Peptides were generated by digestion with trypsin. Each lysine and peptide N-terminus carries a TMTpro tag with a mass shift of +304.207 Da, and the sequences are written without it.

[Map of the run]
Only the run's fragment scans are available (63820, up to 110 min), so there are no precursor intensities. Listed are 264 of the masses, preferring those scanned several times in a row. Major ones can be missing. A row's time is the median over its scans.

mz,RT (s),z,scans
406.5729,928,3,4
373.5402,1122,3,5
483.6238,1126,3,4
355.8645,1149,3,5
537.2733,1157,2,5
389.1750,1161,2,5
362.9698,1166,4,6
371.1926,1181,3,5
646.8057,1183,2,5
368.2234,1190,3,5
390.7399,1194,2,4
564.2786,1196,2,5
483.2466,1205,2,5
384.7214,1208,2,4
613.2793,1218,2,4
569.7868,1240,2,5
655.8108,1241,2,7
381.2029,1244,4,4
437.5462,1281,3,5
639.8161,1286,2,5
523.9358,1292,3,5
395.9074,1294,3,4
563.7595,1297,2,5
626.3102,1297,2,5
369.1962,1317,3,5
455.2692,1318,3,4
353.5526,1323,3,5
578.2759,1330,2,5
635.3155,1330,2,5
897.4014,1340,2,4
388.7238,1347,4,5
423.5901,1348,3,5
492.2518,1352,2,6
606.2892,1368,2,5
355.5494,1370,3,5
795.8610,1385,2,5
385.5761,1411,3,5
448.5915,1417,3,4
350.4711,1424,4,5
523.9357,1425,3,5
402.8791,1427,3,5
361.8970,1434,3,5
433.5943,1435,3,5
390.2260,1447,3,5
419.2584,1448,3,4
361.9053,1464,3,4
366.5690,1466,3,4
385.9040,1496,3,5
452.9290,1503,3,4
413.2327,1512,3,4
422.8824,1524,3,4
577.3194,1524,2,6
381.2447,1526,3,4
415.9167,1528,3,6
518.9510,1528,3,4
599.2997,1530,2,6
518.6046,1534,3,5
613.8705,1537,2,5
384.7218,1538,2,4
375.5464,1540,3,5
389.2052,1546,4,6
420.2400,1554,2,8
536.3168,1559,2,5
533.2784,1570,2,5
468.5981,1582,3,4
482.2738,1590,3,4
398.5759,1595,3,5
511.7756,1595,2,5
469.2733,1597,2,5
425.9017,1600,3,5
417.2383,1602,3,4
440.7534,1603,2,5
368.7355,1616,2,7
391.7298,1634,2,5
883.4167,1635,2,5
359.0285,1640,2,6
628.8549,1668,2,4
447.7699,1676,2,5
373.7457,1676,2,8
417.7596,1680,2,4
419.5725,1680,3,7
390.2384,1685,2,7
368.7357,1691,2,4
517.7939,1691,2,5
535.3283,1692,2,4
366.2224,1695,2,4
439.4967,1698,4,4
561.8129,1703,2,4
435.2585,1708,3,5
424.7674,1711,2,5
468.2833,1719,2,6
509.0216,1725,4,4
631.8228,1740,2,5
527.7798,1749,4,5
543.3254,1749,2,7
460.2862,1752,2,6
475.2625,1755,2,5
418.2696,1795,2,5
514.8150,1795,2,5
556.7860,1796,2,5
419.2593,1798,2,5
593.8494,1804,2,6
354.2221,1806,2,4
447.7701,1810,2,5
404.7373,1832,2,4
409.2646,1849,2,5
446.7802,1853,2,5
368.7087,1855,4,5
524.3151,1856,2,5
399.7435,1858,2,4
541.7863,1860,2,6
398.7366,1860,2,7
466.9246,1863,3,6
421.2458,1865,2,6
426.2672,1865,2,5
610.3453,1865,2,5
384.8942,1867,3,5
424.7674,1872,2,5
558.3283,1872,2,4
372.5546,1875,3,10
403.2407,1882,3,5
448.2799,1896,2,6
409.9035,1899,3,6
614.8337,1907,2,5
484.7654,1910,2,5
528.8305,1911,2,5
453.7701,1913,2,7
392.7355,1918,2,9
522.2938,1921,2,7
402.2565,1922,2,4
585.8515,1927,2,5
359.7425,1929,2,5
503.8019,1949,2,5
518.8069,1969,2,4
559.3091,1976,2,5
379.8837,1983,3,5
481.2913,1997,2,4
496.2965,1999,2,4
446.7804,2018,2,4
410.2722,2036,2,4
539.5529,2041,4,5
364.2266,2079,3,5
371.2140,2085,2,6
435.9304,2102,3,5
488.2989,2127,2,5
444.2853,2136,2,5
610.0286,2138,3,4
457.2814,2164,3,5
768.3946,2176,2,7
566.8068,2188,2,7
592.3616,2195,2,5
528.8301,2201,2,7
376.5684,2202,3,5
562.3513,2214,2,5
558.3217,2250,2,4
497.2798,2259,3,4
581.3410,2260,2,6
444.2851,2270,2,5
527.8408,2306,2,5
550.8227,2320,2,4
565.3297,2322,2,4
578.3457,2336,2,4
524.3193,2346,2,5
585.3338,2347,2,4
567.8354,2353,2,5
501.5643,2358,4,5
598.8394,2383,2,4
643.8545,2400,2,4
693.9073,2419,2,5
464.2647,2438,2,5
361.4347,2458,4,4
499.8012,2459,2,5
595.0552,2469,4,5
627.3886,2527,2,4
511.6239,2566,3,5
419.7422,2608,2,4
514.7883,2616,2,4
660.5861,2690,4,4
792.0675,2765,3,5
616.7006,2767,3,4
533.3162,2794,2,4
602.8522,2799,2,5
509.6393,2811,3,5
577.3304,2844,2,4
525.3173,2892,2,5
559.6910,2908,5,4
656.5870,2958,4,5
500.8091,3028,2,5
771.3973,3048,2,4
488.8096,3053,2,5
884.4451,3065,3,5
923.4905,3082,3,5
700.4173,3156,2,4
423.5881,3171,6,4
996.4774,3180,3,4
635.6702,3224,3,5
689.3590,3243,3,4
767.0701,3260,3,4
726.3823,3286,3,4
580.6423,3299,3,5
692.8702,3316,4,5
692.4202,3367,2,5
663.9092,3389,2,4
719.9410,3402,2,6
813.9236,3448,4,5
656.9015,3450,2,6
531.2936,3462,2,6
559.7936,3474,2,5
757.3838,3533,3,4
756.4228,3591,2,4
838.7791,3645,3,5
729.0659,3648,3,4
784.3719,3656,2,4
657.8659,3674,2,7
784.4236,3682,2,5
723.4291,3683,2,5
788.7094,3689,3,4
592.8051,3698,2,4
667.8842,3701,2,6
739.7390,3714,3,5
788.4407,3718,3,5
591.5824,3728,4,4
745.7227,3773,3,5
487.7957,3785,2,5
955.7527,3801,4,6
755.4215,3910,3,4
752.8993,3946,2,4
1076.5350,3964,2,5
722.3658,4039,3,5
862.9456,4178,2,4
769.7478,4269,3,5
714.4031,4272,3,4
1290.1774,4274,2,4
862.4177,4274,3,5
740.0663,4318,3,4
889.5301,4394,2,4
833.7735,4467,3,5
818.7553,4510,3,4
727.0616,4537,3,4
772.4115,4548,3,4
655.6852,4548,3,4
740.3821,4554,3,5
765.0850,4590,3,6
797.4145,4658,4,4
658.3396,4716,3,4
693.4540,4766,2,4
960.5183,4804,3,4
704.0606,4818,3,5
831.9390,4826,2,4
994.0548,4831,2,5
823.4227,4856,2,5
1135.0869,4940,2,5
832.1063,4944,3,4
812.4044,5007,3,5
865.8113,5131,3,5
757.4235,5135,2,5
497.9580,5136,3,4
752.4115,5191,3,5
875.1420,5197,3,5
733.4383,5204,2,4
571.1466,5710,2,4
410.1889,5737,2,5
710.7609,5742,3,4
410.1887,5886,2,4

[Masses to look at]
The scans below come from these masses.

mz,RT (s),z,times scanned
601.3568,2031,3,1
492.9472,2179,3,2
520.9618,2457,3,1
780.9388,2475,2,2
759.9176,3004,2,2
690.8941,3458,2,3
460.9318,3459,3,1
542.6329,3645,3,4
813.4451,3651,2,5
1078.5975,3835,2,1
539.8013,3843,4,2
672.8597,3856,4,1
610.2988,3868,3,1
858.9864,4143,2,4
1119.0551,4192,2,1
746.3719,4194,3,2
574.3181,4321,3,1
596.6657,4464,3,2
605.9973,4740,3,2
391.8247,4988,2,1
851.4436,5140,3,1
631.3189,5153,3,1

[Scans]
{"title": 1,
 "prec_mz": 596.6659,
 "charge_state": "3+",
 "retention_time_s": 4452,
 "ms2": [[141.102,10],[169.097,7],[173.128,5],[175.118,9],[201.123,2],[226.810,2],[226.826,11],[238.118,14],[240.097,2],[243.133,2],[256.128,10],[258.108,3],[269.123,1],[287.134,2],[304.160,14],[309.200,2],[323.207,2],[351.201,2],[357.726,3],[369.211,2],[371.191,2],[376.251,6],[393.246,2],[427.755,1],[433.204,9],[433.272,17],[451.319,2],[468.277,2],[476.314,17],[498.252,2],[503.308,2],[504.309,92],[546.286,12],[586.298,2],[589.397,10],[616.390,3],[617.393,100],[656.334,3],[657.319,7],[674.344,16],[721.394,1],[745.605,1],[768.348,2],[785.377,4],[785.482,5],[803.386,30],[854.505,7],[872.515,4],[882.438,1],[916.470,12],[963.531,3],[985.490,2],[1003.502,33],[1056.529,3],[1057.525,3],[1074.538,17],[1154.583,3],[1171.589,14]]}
Peptide matches:
1. AGALPASLEQLEER, 99%
Explained peaks: 175.118 -> y(1), 304.160 -> y(2), 433.204 -> y(3), 546.286 -> y(4), 674.344 -> y(5), 803.386 -> y(6), 916.470 -> y(7), 1003.502 -> y(8), 1074.538 -> y(9), 1171.589 -> y(10), 586.298 -> y(10)++, 376.251 -> b(1), 433.272 -> b(2), 504.309 -> b(3), 617.393 -> b(4), 785.482 -> b(6), 872.515 -> b(7), 287.134 -> y(2)-NH3, 656.334 -> y(5)-H2O, 657.319 -> y(5)-NH3, 785.377 -> y(6)-H2O, 985.490 -> y(8)-H2O, 1056.529 -> y(9)-H2O, 854.505 -> b(7)-H2O, 476.314 -> a(3), 589.397 -> a(4), 141.102 -> int(PA-CO), 169.097 -> int(PA), 173.128 -> int(SL-CO), 201.123 -> int(SL), 238.118 -> int(PAS-H2O), 240.097 -> int(EQ-H2O), 243.133 -> int(LE), 256.128 -> int(PAS), 258.108 -> int(EQ), 369.211 -> int(LPAS), 371.191 -> int(LEQ), 498.252 -> int(PASLE), 1057.525 -> y(9)-H2O 13C

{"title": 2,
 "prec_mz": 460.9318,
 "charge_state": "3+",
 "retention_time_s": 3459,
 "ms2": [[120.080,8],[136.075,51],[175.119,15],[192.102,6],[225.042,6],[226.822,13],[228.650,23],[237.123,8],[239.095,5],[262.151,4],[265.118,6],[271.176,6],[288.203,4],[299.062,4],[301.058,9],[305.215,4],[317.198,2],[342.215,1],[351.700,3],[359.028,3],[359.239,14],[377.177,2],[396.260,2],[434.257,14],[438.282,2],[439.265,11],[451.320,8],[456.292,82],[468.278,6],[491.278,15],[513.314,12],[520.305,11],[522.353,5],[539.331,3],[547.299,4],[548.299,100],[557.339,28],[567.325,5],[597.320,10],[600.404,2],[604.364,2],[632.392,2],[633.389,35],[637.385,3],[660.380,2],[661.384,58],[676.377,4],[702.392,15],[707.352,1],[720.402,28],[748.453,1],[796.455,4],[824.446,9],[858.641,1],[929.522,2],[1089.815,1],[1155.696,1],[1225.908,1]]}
Peptide matches:
1. EGGIYTPALR, 99%
Explained peaks: 175.119 -> y(1), 288.203 -> y(2), 359.239 -> y(3), 456.292 -> y(4), 228.650 -> y(4)++, 557.339 -> y(5), 720.402 -> y(6), 434.257 -> b(1), 491.278 -> b(2), 548.299 -> b(3), 661.384 -> b(4), 824.446 -> b(5), 271.176 -> y(2)-NH3, 342.215 -> y(3)-NH3, 438.282 -> y(4)-H2O, 439.265 -> y(4)-NH3, 539.331 -> y(5)-H2O, 702.392 -> y(6)-H2O, 351.700 -> y(6)-H2O++, 929.522 -> y(9)-H2O, 520.305 -> a(3), 633.389 -> a(4), 796.455 -> a(5), 237.123 -> int(YT-CO), 265.118 -> int(YT), 136.075 -> immonium Y, 305.215 -> intact tag

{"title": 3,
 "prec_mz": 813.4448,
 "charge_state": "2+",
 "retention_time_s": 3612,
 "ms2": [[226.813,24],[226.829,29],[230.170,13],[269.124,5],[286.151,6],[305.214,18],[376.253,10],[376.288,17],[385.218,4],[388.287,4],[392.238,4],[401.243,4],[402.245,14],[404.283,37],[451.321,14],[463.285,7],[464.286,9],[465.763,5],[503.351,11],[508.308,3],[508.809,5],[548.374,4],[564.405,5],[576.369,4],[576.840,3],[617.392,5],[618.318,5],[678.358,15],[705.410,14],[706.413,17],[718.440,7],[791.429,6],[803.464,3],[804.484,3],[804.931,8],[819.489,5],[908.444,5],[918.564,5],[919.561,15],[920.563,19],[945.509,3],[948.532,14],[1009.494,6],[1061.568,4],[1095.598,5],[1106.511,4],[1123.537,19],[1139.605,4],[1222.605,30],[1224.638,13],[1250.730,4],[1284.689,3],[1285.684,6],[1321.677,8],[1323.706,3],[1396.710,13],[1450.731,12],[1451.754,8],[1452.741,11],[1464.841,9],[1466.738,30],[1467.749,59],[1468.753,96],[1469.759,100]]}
Peptide matches:
1. VVNTTEFEVQR, 99%
Explained peaks: 402.245 -> y(3), 678.358 -> y(5), 908.444 -> y(7), 1009.494 -> y(8), 1123.537 -> y(9), 1222.605 -> y(10), 404.283 -> b(1), 503.351 -> b(2), 617.392 -> b(3), 718.440 -> b(4), 819.489 -> b(5), 948.532 -> b(6), 1095.598 -> b(7), 1224.638 -> b(8), 1323.706 -> b(9), 286.151 -> y(2)-NH3, 385.218 -> y(3)-NH3, 1106.511 -> y(9)-NH3, 376.288 -> a(1), 804.931 -> p-NH3++, 305.214 -> intact tag

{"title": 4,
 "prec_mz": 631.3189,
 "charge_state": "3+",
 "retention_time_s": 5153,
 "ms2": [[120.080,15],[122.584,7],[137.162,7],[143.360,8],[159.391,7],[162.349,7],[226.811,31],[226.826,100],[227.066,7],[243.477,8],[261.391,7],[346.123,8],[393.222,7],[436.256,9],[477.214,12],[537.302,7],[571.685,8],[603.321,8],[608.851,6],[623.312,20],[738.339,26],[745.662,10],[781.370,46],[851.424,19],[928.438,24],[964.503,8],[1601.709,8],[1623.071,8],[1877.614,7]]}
Peptide matches:
1. MTEDFLLDTEFAR, 99%
Explained peaks: 393.222 -> y(3), 623.312 -> y(5), 738.339 -> y(6), 851.424 -> y(7), 964.503 -> y(8), 436.256 -> b(1), 537.302 -> b(2), 781.370 -> b(4), 928.438 -> b(5), 346.123 -> int(TED), 120.080 -> immonium F

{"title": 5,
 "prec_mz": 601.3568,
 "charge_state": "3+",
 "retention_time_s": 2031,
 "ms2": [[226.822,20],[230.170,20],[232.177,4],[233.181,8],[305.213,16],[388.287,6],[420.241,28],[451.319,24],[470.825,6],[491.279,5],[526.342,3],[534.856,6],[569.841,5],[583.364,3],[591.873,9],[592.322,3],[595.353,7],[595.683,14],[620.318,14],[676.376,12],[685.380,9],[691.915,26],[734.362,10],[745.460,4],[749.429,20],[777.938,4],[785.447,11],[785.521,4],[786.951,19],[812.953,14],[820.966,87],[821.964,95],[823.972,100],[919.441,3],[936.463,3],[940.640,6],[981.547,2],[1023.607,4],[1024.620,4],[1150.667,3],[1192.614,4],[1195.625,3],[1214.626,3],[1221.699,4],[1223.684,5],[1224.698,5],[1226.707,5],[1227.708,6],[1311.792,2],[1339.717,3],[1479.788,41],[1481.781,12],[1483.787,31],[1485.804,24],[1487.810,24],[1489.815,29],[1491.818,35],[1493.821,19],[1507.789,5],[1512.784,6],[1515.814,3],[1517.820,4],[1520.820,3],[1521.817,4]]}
Peptide matches:
1. DAENQGKK, 99%
Explained peaks: 451.319 -> y(1), 940.640 -> y(3), 470.825 -> y(3)++, 534.856 -> y(4)++, 591.873 -> y(5)++, 1311.792 -> y(6), 691.915 -> y(7)++, 420.241 -> b(1), 491.279 -> b(2), 620.318 -> b(3), 734.362 -> b(4), 919.441 -> b(6), 676.376 -> b(7)++, 526.342 -> y(4)-NH3++, 583.364 -> y(5)-NH3++, 592.322 -> a(3), 595.353 -> p-H2O+++, 595.683 -> p-NH3+++, 305.213 -> intact tag

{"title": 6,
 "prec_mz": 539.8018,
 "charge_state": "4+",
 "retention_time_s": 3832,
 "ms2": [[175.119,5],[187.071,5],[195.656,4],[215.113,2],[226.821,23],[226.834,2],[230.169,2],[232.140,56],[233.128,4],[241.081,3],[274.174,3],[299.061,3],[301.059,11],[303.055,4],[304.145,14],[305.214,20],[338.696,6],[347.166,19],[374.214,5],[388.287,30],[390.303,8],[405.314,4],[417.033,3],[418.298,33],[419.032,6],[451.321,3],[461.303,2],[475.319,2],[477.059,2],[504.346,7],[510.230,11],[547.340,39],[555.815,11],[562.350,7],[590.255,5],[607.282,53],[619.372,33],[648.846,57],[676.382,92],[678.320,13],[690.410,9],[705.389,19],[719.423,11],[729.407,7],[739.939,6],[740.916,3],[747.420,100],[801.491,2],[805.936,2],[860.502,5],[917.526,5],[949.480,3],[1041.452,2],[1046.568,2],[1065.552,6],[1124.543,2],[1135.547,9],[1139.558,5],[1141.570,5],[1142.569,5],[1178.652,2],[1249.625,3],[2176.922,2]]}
Peptide matches:
1. IEEALGEKAPYN(+0.98)GR, 99%
Explained peaks: 175.119 -> y(1), 232.140 -> y(2), 347.166 -> y(3), 510.230 -> y(4), 607.282 -> y(5), 304.145 -> y(5)++, 678.320 -> y(6), 555.815 -> y(7)++, 648.846 -> y(9)++, 705.389 -> y(10)++, 418.298 -> b(1), 547.340 -> b(2), 676.382 -> b(3), 747.420 -> b(4), 860.502 -> b(5), 917.526 -> b(6), 1046.568 -> b(7), 739.939 -> b(8)++, 215.113 -> y(2)-NH3, 590.255 -> y(5)-NH3, 729.407 -> b(4)-H2O, 390.303 -> a(1), 719.423 -> a(4), 187.071 -> int(GE), 504.346 -> int(KA), 562.350 -> int(EK), 619.372 -> int(GEK), 690.410 -> int(GEKA), 305.214 -> intact tag

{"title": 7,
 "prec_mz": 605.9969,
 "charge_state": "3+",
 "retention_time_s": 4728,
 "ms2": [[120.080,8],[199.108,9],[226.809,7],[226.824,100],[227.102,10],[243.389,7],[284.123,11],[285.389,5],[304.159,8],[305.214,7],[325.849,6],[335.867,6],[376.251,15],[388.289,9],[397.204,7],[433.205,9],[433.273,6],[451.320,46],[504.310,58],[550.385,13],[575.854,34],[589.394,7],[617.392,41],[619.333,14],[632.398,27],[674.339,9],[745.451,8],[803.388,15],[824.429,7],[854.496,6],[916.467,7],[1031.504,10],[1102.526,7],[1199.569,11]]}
Relative to scan 1, the neutral mass is about 27.99 Da heavier. Shared peaks include that scan's b(2), b(3), b(4), y(2), y(3), y(5), y(6) and y(7). Shifted by that mass: that scan's y(8) to 1031.504, y(9) to 1102.526, y(10) to 1199.569.
Peptide matches:
1. AGALPAS(+27.99)LEQLEER, 90%
Explained peaks: 304.159 -> y(2), 433.205 -> y(3), 674.339 -> y(5), 803.388 -> y(6), 916.467 -> y(7), 1031.504 -> y(8), 1102.526 -> y(9), 1199.569 -> y(10), 376.251 -> b(1), 433.273 -> b(2), 504.310 -> b(3), 617.392 -> b(4), 589.394 -> a(4), 284.123 -> int(PAS(+27.99)), 305.214 -> intact tag

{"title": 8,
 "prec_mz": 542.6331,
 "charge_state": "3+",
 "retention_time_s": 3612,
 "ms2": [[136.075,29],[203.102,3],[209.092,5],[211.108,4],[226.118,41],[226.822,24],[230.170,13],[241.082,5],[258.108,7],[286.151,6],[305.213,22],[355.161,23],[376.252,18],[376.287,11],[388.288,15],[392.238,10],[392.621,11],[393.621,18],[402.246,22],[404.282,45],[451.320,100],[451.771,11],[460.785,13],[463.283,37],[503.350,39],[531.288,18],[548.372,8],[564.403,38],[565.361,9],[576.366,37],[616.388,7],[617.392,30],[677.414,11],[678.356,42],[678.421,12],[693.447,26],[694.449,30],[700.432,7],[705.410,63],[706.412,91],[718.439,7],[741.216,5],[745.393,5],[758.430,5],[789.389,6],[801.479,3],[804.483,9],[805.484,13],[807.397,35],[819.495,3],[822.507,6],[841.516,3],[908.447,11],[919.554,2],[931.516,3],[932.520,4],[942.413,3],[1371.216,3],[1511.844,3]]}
Same neutral mass as scan 3, in a different charge state and at about the same time. The peaks in common include scan 3's b(1), b(2), b(3), b(4), b(5), y(3), y(5) and y(7).
Peptide matches:
1. VVNTTEFEVQR, 99%
Explained peaks: 402.246 -> y(3), 531.288 -> y(4), 678.356 -> y(5), 807.397 -> y(6), 908.447 -> y(7), 404.282 -> b(1), 503.350 -> b(2), 617.392 -> b(3), 718.439 -> b(4), 819.495 -> b(5), 286.151 -> y(2)-NH3, 789.389 -> y(6)-H2O, 700.432 -> b(4)-H2O, 801.479 -> b(5)-H2O, 376.287 -> a(1), 305.213 -> intact tag

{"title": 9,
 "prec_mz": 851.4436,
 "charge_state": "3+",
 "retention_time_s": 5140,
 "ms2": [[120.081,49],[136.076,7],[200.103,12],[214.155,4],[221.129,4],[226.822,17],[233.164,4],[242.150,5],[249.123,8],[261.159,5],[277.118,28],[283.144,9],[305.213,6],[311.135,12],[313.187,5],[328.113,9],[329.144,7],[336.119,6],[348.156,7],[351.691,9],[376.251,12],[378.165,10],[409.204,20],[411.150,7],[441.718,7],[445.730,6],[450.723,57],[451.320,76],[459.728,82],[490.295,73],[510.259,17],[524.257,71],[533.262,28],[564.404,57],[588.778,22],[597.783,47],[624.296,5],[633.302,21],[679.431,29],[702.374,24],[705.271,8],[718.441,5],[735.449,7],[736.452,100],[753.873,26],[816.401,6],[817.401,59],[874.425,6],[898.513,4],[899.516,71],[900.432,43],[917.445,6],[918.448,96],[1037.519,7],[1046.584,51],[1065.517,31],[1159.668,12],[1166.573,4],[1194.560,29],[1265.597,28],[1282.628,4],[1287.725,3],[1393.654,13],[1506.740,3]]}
Peptide matches:
1. ANPDDTFEAQLFYGDLK, 99%
Explained peaks: 451.320 -> y(1), 564.404 -> y(2), 679.431 -> y(3), 736.452 -> y(4), 899.516 -> y(5), 1046.584 -> y(6), 1159.668 -> y(7), 1287.725 -> y(8), 376.251 -> b(1), 490.295 -> b(2), 702.374 -> b(4), 817.401 -> b(5), 918.448 -> b(6), 1065.517 -> b(7), 1194.560 -> b(8), 1265.597 -> b(9), 1393.654 -> b(10), 1506.740 -> b(11), 718.441 -> y(4)-H2O, 900.432 -> b(6)-H2O, 1037.519 -> a(7), 1166.573 -> a(8), 200.103 -> int(AQ), 214.155 -> int(QL-CO), 221.129 -> int(TF-CO), 233.164 -> int(LF-CO), 242.150 -> int(QL), 249.123 -> int(TF), 261.159 -> int(LF), 277.118 -> int(FE), 311.135 -> int(EAQ-H2O), 313.187 -> int(AQL), 328.113 -> int(PDD), 329.144 -> int(EAQ), 336.119 -> int(YGD), 348.156 -> int(FEA), 378.165 -> int(TFE), 705.271 -> int(PDDTFE), 120.081 -> immonium F, 136.076 -> immonium Y, 305.213 -> intact tag

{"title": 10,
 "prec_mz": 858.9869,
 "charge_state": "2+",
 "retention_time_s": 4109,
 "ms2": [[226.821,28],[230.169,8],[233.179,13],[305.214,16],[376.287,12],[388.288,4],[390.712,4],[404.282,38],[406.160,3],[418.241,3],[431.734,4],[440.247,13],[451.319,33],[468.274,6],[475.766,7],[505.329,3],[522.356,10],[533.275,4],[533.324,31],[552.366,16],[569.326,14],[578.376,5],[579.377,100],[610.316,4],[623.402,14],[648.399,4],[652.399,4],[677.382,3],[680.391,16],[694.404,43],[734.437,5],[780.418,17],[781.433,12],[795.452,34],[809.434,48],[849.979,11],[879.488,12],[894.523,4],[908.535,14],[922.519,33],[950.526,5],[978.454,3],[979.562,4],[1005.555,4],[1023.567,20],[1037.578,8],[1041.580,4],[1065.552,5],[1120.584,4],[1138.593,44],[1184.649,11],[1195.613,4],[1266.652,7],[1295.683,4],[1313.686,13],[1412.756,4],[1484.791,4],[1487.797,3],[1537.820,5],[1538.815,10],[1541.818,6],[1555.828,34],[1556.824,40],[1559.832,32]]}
Peptide matches:
1. VEFEITN(+0.98)GAK, 99%
Explained peaks: 451.319 -> y(1), 522.356 -> y(2), 579.377 -> y(3), 694.404 -> y(4), 795.452 -> y(5), 908.535 -> y(6), 1037.578 -> y(7), 1184.649 -> y(8), 1313.686 -> y(9), 404.282 -> b(1), 533.324 -> b(2), 680.391 -> b(3), 809.434 -> b(4), 922.519 -> b(5), 1023.567 -> b(6), 1138.593 -> b(7), 1195.613 -> b(8), 1266.652 -> b(9), 677.382 -> y(4)-NH3, 1295.683 -> y(9)-H2O, 1005.555 -> b(6)-H2O, 1120.584 -> b(7)-H2O, 376.287 -> a(1), 505.329 -> a(2), 652.399 -> a(3), 894.523 -> a(5), 849.979 -> p-H2O++, 406.160 -> int(EFE), 305.214 -> intact tag

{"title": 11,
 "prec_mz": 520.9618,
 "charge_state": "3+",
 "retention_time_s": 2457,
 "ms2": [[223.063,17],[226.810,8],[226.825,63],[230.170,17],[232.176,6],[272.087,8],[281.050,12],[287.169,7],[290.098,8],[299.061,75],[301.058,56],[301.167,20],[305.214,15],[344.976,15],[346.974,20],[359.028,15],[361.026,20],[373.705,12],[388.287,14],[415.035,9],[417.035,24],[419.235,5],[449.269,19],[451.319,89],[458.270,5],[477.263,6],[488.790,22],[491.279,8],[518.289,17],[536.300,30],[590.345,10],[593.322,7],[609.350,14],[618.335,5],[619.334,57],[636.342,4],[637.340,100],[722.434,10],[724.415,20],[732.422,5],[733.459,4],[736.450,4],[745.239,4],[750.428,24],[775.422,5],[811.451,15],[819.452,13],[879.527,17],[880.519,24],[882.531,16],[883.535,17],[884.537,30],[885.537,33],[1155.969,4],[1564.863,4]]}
Peptide matches:
1. GSSTLSSDAK, 99%
Explained peaks: 451.319 -> y(1), 724.415 -> y(4), 811.451 -> y(5), 449.269 -> b(2), 536.300 -> b(3), 637.340 -> b(4), 750.428 -> b(5), 518.289 -> b(3)-H2O, 619.334 -> b(4)-H2O, 732.422 -> b(5)-H2O, 819.452 -> b(6)-H2O, 609.350 -> a(4), 722.434 -> a(5), 272.087 -> int(SSD-H2O), 290.098 -> int(SSD), 305.214 -> intact tag

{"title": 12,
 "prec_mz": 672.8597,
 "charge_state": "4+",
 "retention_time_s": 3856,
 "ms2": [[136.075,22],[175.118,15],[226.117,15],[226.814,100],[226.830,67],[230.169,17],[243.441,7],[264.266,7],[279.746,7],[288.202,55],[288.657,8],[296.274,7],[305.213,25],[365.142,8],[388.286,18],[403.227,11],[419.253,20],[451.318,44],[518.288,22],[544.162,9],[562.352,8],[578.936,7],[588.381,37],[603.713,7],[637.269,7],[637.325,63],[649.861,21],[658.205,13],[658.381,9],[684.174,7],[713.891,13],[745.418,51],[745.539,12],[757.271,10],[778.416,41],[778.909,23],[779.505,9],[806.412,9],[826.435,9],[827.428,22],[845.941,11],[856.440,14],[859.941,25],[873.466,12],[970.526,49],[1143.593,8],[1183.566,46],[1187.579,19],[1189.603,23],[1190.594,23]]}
Peptide matches:
1. NW(+31.99)IDKEEYPQSAAIDLR, 90%
Explained peaks: 175.118 -> y(1), 288.202 -> y(2), 403.227 -> y(3), 658.381 -> y(6), 745.418 -> y(7), 873.466 -> y(8), 970.526 -> y(9), 419.253 -> b(1), 637.325 -> b(2), 713.891 -> b(6)++, 778.416 -> b(7)++, 859.941 -> b(8)++, 1143.593 -> b(14)++, 856.440 -> y(8)-NH3, 806.412 -> int(DKEE), 136.075 -> immonium Y, 305.213 -> intact tag

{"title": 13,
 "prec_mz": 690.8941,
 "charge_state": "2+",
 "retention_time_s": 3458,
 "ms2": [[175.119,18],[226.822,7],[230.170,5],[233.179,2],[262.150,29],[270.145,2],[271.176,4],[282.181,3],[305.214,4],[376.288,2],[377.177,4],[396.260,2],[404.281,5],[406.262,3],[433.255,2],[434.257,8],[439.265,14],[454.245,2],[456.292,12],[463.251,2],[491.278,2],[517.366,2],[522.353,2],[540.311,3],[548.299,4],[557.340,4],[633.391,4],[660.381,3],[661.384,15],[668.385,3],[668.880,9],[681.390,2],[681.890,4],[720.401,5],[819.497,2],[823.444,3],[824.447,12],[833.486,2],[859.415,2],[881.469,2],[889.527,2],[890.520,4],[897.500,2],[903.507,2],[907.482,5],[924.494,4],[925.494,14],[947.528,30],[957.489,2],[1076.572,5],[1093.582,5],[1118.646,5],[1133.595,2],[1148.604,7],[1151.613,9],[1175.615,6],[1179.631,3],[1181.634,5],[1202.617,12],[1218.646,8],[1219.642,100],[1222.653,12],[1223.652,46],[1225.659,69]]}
Same neutral mass as scan 2, in a different charge state and at about the same time. Recurring here: that scan's b(2), b(3), b(4), b(5), y(1), y(4), y(5) and y(6).
Peptide matches:
1. EGGIYTPALR, 99%
Explained peaks: 175.119 -> y(1), 456.292 -> y(4), 557.340 -> y(5), 720.401 -> y(6), 833.486 -> y(7), 947.528 -> y(9), 434.257 -> b(1), 491.278 -> b(2), 548.299 -> b(3), 661.384 -> b(4), 824.447 -> b(5), 925.494 -> b(6), 1093.582 -> b(8), 271.176 -> y(2)-NH3, 439.265 -> y(4)-NH3, 540.311 -> y(5)-NH3, 907.482 -> b(6)-H2O, 406.262 -> a(1), 633.391 -> a(4), 897.500 -> a(6), 681.890 -> p-H2O++, 270.145 -> int(TPA), 282.181 -> int(PAL), 305.214 -> intact tag

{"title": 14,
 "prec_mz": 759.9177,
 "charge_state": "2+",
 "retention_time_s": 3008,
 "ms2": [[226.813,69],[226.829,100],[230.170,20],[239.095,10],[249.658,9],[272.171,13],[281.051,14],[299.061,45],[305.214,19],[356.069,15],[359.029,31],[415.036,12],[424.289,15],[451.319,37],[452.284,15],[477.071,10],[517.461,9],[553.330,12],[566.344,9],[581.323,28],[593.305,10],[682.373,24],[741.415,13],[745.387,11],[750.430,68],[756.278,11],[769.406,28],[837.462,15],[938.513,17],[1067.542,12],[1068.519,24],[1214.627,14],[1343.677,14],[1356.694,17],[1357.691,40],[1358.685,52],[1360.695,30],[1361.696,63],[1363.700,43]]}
Peptide matches:
1. FETSPSDK, 99%
Explained peaks: 451.319 -> y(1), 566.344 -> y(2), 750.430 -> y(4), 837.462 -> y(5), 938.513 -> y(6), 1067.542 -> y(7), 452.284 -> b(1), 581.323 -> b(2), 682.373 -> b(3), 769.406 -> b(4), 1068.519 -> b(7), 424.289 -> a(1), 553.330 -> a(2), 305.214 -> intact tag

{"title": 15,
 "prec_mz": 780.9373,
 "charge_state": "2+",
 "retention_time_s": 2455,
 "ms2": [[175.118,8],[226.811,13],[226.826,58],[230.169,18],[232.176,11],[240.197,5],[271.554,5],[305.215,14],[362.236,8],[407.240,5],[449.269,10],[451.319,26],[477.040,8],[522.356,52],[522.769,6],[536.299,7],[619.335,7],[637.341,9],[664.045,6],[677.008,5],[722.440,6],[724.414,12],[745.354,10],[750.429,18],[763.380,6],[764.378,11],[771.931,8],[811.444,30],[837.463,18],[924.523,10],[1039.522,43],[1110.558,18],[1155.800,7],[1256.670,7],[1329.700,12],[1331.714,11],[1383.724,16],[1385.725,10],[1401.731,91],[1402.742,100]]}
Same neutral mass as scan 11, at another charge and at about the same time. Shared peaks include that scan's b(2), b(3), b(4), b(5), y(1), y(4) and y(5).
Peptide matches:
1. GSSTLSSDAK, 99%
Explained peaks: 451.319 -> y(1), 522.356 -> y(2), 724.414 -> y(4), 811.444 -> y(5), 924.523 -> y(6), 362.236 -> b(1), 449.269 -> b(2), 536.299 -> b(3), 637.341 -> b(4), 750.429 -> b(5), 837.463 -> b(6), 1039.522 -> b(8), 1110.558 -> b(9), 619.335 -> b(4)-H2O, 722.440 -> a(5), 771.931 -> p-H2O++, 305.215 -> intact tag

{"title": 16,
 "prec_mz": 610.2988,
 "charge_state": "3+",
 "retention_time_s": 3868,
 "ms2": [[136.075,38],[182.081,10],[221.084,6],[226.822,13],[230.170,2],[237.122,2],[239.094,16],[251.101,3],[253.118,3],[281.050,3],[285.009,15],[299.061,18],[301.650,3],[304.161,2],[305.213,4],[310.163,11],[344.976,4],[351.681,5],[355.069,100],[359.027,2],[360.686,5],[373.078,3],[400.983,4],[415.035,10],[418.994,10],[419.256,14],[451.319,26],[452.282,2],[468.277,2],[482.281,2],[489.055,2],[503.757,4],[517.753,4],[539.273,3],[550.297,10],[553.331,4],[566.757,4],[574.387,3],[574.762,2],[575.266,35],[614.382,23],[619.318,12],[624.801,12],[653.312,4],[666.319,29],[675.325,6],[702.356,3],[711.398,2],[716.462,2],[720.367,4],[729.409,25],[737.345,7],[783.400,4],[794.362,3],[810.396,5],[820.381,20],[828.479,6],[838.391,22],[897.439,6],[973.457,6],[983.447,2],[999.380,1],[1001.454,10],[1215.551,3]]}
Peptide matches:
1. YWENHDVTVQAY, 99%
Explained peaks: 182.081 -> y(1), 253.118 -> y(2), 468.277 -> b(1), 783.400 -> b(3), 897.439 -> b(4), 517.753 -> b(5)++, 575.266 -> b(6)++, 624.801 -> b(7)++, 675.325 -> b(8)++, 566.757 -> b(6)-NH3++, 666.319 -> b(8)-H2O++, 136.075 -> immonium Y, 305.213 -> intact tag

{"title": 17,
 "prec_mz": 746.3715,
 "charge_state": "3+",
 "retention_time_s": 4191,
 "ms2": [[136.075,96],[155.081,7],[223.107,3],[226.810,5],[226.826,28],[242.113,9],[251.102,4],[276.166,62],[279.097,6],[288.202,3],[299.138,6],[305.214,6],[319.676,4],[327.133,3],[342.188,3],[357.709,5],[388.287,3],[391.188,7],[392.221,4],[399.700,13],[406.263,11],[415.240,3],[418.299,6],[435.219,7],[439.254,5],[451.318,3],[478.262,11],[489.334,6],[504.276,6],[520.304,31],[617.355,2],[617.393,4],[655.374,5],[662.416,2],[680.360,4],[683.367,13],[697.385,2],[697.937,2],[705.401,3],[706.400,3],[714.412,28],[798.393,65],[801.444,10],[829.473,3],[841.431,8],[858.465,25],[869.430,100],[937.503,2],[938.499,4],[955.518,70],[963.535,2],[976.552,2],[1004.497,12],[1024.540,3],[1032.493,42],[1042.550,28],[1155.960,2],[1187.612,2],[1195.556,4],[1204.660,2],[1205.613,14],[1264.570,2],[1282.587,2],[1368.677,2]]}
Peptide matches:
1. TNYDAYYSPGSPLLDTR, 99%
Explained peaks: 276.166 -> y(2), 391.188 -> y(3), 504.276 -> y(4), 617.355 -> y(5), 714.412 -> y(6), 357.709 -> y(6)++, 801.444 -> y(7), 858.465 -> y(8), 955.518 -> y(9), 478.262 -> y(9)++, 1042.550 -> y(10), 1205.613 -> y(11), 1368.677 -> y(12), 406.263 -> b(1), 520.304 -> b(2), 683.367 -> b(3), 798.393 -> b(4), 869.430 -> b(5), 1032.493 -> b(6), 1195.556 -> b(7), 1282.587 -> b(8), 697.385 -> y(6)-NH3, 392.221 -> y(7)-H2O++, 841.431 -> y(8)-NH3, 937.503 -> y(9)-H2O, 938.499 -> y(9)-NH3, 1024.540 -> y(10)-H2O, 1187.612 -> y(11)-H2O, 1264.570 -> b(8)-H2O, 655.374 -> a(3), 1004.497 -> a(6), 155.081 -> int(PG), 223.107 -> int(YS-CO), 242.113 -> int(SPG), 251.102 -> int(YS), 279.097 -> int(YD), 299.138 -> int(YY-CO), 327.133 -> int(YY), 439.254 -> int(PLLD), 136.075 -> immonium Y, 305.214 -> intact tag

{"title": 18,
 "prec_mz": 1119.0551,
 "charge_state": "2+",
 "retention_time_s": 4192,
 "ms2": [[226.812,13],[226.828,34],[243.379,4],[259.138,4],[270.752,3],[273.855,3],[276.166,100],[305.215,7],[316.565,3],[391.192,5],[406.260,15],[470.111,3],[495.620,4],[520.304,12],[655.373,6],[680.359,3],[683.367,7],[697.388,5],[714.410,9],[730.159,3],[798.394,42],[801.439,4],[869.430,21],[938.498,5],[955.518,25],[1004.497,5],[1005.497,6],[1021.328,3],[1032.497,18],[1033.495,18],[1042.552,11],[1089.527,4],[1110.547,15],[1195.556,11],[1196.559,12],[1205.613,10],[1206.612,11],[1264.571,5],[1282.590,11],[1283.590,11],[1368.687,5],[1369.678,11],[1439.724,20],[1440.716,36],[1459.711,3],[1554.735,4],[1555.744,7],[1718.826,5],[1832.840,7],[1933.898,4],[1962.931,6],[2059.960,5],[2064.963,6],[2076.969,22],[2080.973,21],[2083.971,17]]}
The same neutral mass as scan 17, at another charge and at about the same time. Shared peaks include scan 17's y(2), y(3), y(6), y(7), y(9), y(10), y(11) and y(12).
Peptide matches:
1. TNYDAYYSPGSPLLDTR, 99%
Explained peaks: 276.166 -> y(2), 391.192 -> y(3), 714.410 -> y(6), 801.439 -> y(7), 955.518 -> y(9), 1042.552 -> y(10), 1205.613 -> y(11), 1368.687 -> y(12), 1439.724 -> y(13), 1554.735 -> y(14), 406.260 -> b(1), 520.304 -> b(2), 683.367 -> b(3), 798.394 -> b(4), 869.430 -> b(5), 1032.497 -> b(6), 1195.556 -> b(7), 1282.590 -> b(8), 259.138 -> y(2)-NH3, 697.388 -> y(6)-NH3, 938.498 -> y(9)-NH3, 1264.571 -> b(8)-H2O, 655.373 -> a(3), 1004.497 -> a(6), 1110.547 -> p-NH3++, 305.215 -> intact tag, 1005.497 -> a(6) 13C, 1033.495 -> b(6) 13C, 1196.559 -> b(7) 13C, 1206.612 -> y(11) 13C, 1283.590 -> b(8) 13C, 1555.744 -> y(14) 13C

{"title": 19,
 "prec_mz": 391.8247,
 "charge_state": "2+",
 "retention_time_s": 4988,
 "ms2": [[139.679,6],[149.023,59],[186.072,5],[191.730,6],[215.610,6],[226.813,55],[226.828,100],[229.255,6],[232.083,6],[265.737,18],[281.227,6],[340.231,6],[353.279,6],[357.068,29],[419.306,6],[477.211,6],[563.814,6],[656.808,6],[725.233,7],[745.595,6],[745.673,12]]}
Peptide matches: no peptide assigned

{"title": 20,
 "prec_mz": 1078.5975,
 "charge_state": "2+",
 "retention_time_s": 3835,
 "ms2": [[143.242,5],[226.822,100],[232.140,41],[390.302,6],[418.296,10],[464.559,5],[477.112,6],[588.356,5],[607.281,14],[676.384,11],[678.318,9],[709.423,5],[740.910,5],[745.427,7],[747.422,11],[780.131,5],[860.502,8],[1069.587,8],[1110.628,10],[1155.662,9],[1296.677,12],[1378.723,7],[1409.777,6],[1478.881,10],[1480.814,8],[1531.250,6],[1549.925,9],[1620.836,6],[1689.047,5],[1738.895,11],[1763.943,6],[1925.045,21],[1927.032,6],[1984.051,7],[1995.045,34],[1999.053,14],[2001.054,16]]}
Same neutral mass as scan 6, at another charge and at about the same time. Shared peaks include scan 6's b(1), b(3), b(4), b(5), y(2), y(5) and y(6).
Peptide matches:
1. IEEALGEKAPYN(+0.98)GR, 99%
Explained peaks: 232.140 -> y(2), 607.281 -> y(5), 678.318 -> y(6), 1110.628 -> y(7), 1296.677 -> y(9), 1409.777 -> y(10), 1480.814 -> y(11), 740.910 -> y(11)++, 1738.895 -> y(13), 418.296 -> b(1), 676.384 -> b(3), 747.422 -> b(4), 860.502 -> b(5), 1478.881 -> b(8), 1549.925 -> b(9), 1925.045 -> b(12), 390.302 -> a(1), 1069.587 -> p-H2O++

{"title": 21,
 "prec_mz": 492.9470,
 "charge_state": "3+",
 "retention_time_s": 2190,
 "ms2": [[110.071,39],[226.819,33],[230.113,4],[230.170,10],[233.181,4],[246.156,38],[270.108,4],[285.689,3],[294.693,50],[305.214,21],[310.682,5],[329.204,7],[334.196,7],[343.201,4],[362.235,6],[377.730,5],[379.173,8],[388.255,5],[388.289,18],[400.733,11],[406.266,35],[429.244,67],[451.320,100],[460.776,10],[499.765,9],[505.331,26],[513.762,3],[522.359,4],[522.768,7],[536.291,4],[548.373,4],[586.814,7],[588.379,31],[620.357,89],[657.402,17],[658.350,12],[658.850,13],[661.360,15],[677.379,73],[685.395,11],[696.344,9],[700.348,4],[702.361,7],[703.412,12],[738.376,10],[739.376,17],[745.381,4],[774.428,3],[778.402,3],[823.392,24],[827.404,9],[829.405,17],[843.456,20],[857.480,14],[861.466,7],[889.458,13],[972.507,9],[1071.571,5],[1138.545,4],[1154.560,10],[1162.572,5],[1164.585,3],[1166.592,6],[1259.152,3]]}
Peptide matches:
1. TVDGPS(+27.99)HK, 90%
Explained peaks: 451.320 -> y(1), 588.379 -> y(2), 294.693 -> y(2)++, 703.412 -> y(3), 400.733 -> y(4)++, 857.480 -> y(5), 429.244 -> y(5)++, 972.507 -> y(6), 1071.571 -> y(7), 536.291 -> y(7)++, 406.266 -> b(1), 505.331 -> b(2), 620.357 -> b(3), 677.379 -> b(4), 774.428 -> b(5), 889.458 -> b(6), 513.762 -> b(7)++, 685.395 -> y(3)-H2O, 343.201 -> y(3)-H2O++, 861.466 -> a(6), 270.108 -> int(DGP), 110.071 -> immonium H, 305.214 -> intact tag

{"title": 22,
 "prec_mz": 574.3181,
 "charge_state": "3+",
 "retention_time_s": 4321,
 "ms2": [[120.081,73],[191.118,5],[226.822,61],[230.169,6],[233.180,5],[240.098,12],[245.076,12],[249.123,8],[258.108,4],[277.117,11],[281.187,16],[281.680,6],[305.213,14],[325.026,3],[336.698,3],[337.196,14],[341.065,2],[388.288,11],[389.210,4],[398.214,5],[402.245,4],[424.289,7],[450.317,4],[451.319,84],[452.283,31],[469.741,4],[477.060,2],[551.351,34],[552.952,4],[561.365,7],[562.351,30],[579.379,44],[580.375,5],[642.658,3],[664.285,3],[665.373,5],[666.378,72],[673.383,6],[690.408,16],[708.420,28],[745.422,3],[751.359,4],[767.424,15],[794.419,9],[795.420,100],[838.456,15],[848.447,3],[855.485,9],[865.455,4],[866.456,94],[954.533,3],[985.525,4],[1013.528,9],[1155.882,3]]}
Peptide matches:
1. FVDEAFEQK, 99%
Explained peaks: 451.319 -> y(1), 579.379 -> y(2), 708.420 -> y(3), 855.485 -> y(4), 452.283 -> b(1), 551.351 -> b(2), 666.378 -> b(3), 795.420 -> b(4), 866.456 -> b(5), 1013.528 -> b(6), 561.365 -> y(2)-H2O, 562.351 -> y(2)-NH3, 281.680 -> y(2)-NH3++, 690.408 -> y(3)-H2O, 838.456 -> y(4)-NH3, 848.447 -> b(5)-H2O, 424.289 -> a(1), 767.424 -> a(4), 985.525 -> a(6), 240.098 -> int(EQ-H2O), 245.076 -> int(DE), 249.123 -> int(FE-CO), 258.108 -> int(EQ), 277.117 -> int(FE), 120.081 -> immonium F, 305.213 -> intact tag

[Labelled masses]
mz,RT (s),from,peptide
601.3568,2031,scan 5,DAENQGKK
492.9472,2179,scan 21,TVDGPS(+27.99)HK
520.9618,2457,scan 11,GSSTLSSDAK
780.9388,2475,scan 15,GSSTLSSDAK
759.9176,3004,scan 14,FETSPSDK
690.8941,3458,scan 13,EGGIYTPALR
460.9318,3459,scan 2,EGGIYTPALR
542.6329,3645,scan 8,VVNTTEFEVQR
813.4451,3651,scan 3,VVNTTEFEVQR
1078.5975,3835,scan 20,IEEALGEKAPYN(+0.98)GR
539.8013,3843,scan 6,IEEALGEKAPYN(+0.98)GR
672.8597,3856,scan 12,NW(+31.99)IDKEEYPQSAAIDLR
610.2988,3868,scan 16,YWENHDVTVQAY
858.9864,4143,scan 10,VEFEITN(+0.98)GAK
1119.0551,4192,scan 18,TNYDAYYSPGSPLLDTR
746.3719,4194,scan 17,TNYDAYYSPGSPLLDTR
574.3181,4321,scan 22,FVDEAFEQK
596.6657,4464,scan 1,AGALPASLEQLEER
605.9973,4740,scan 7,AGALPAS(+27.99)LEQLEER
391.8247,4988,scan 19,unassigned
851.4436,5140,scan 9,ANPDDTFEAQLFYGDLK
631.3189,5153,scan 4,MTEDFLLDTEFAR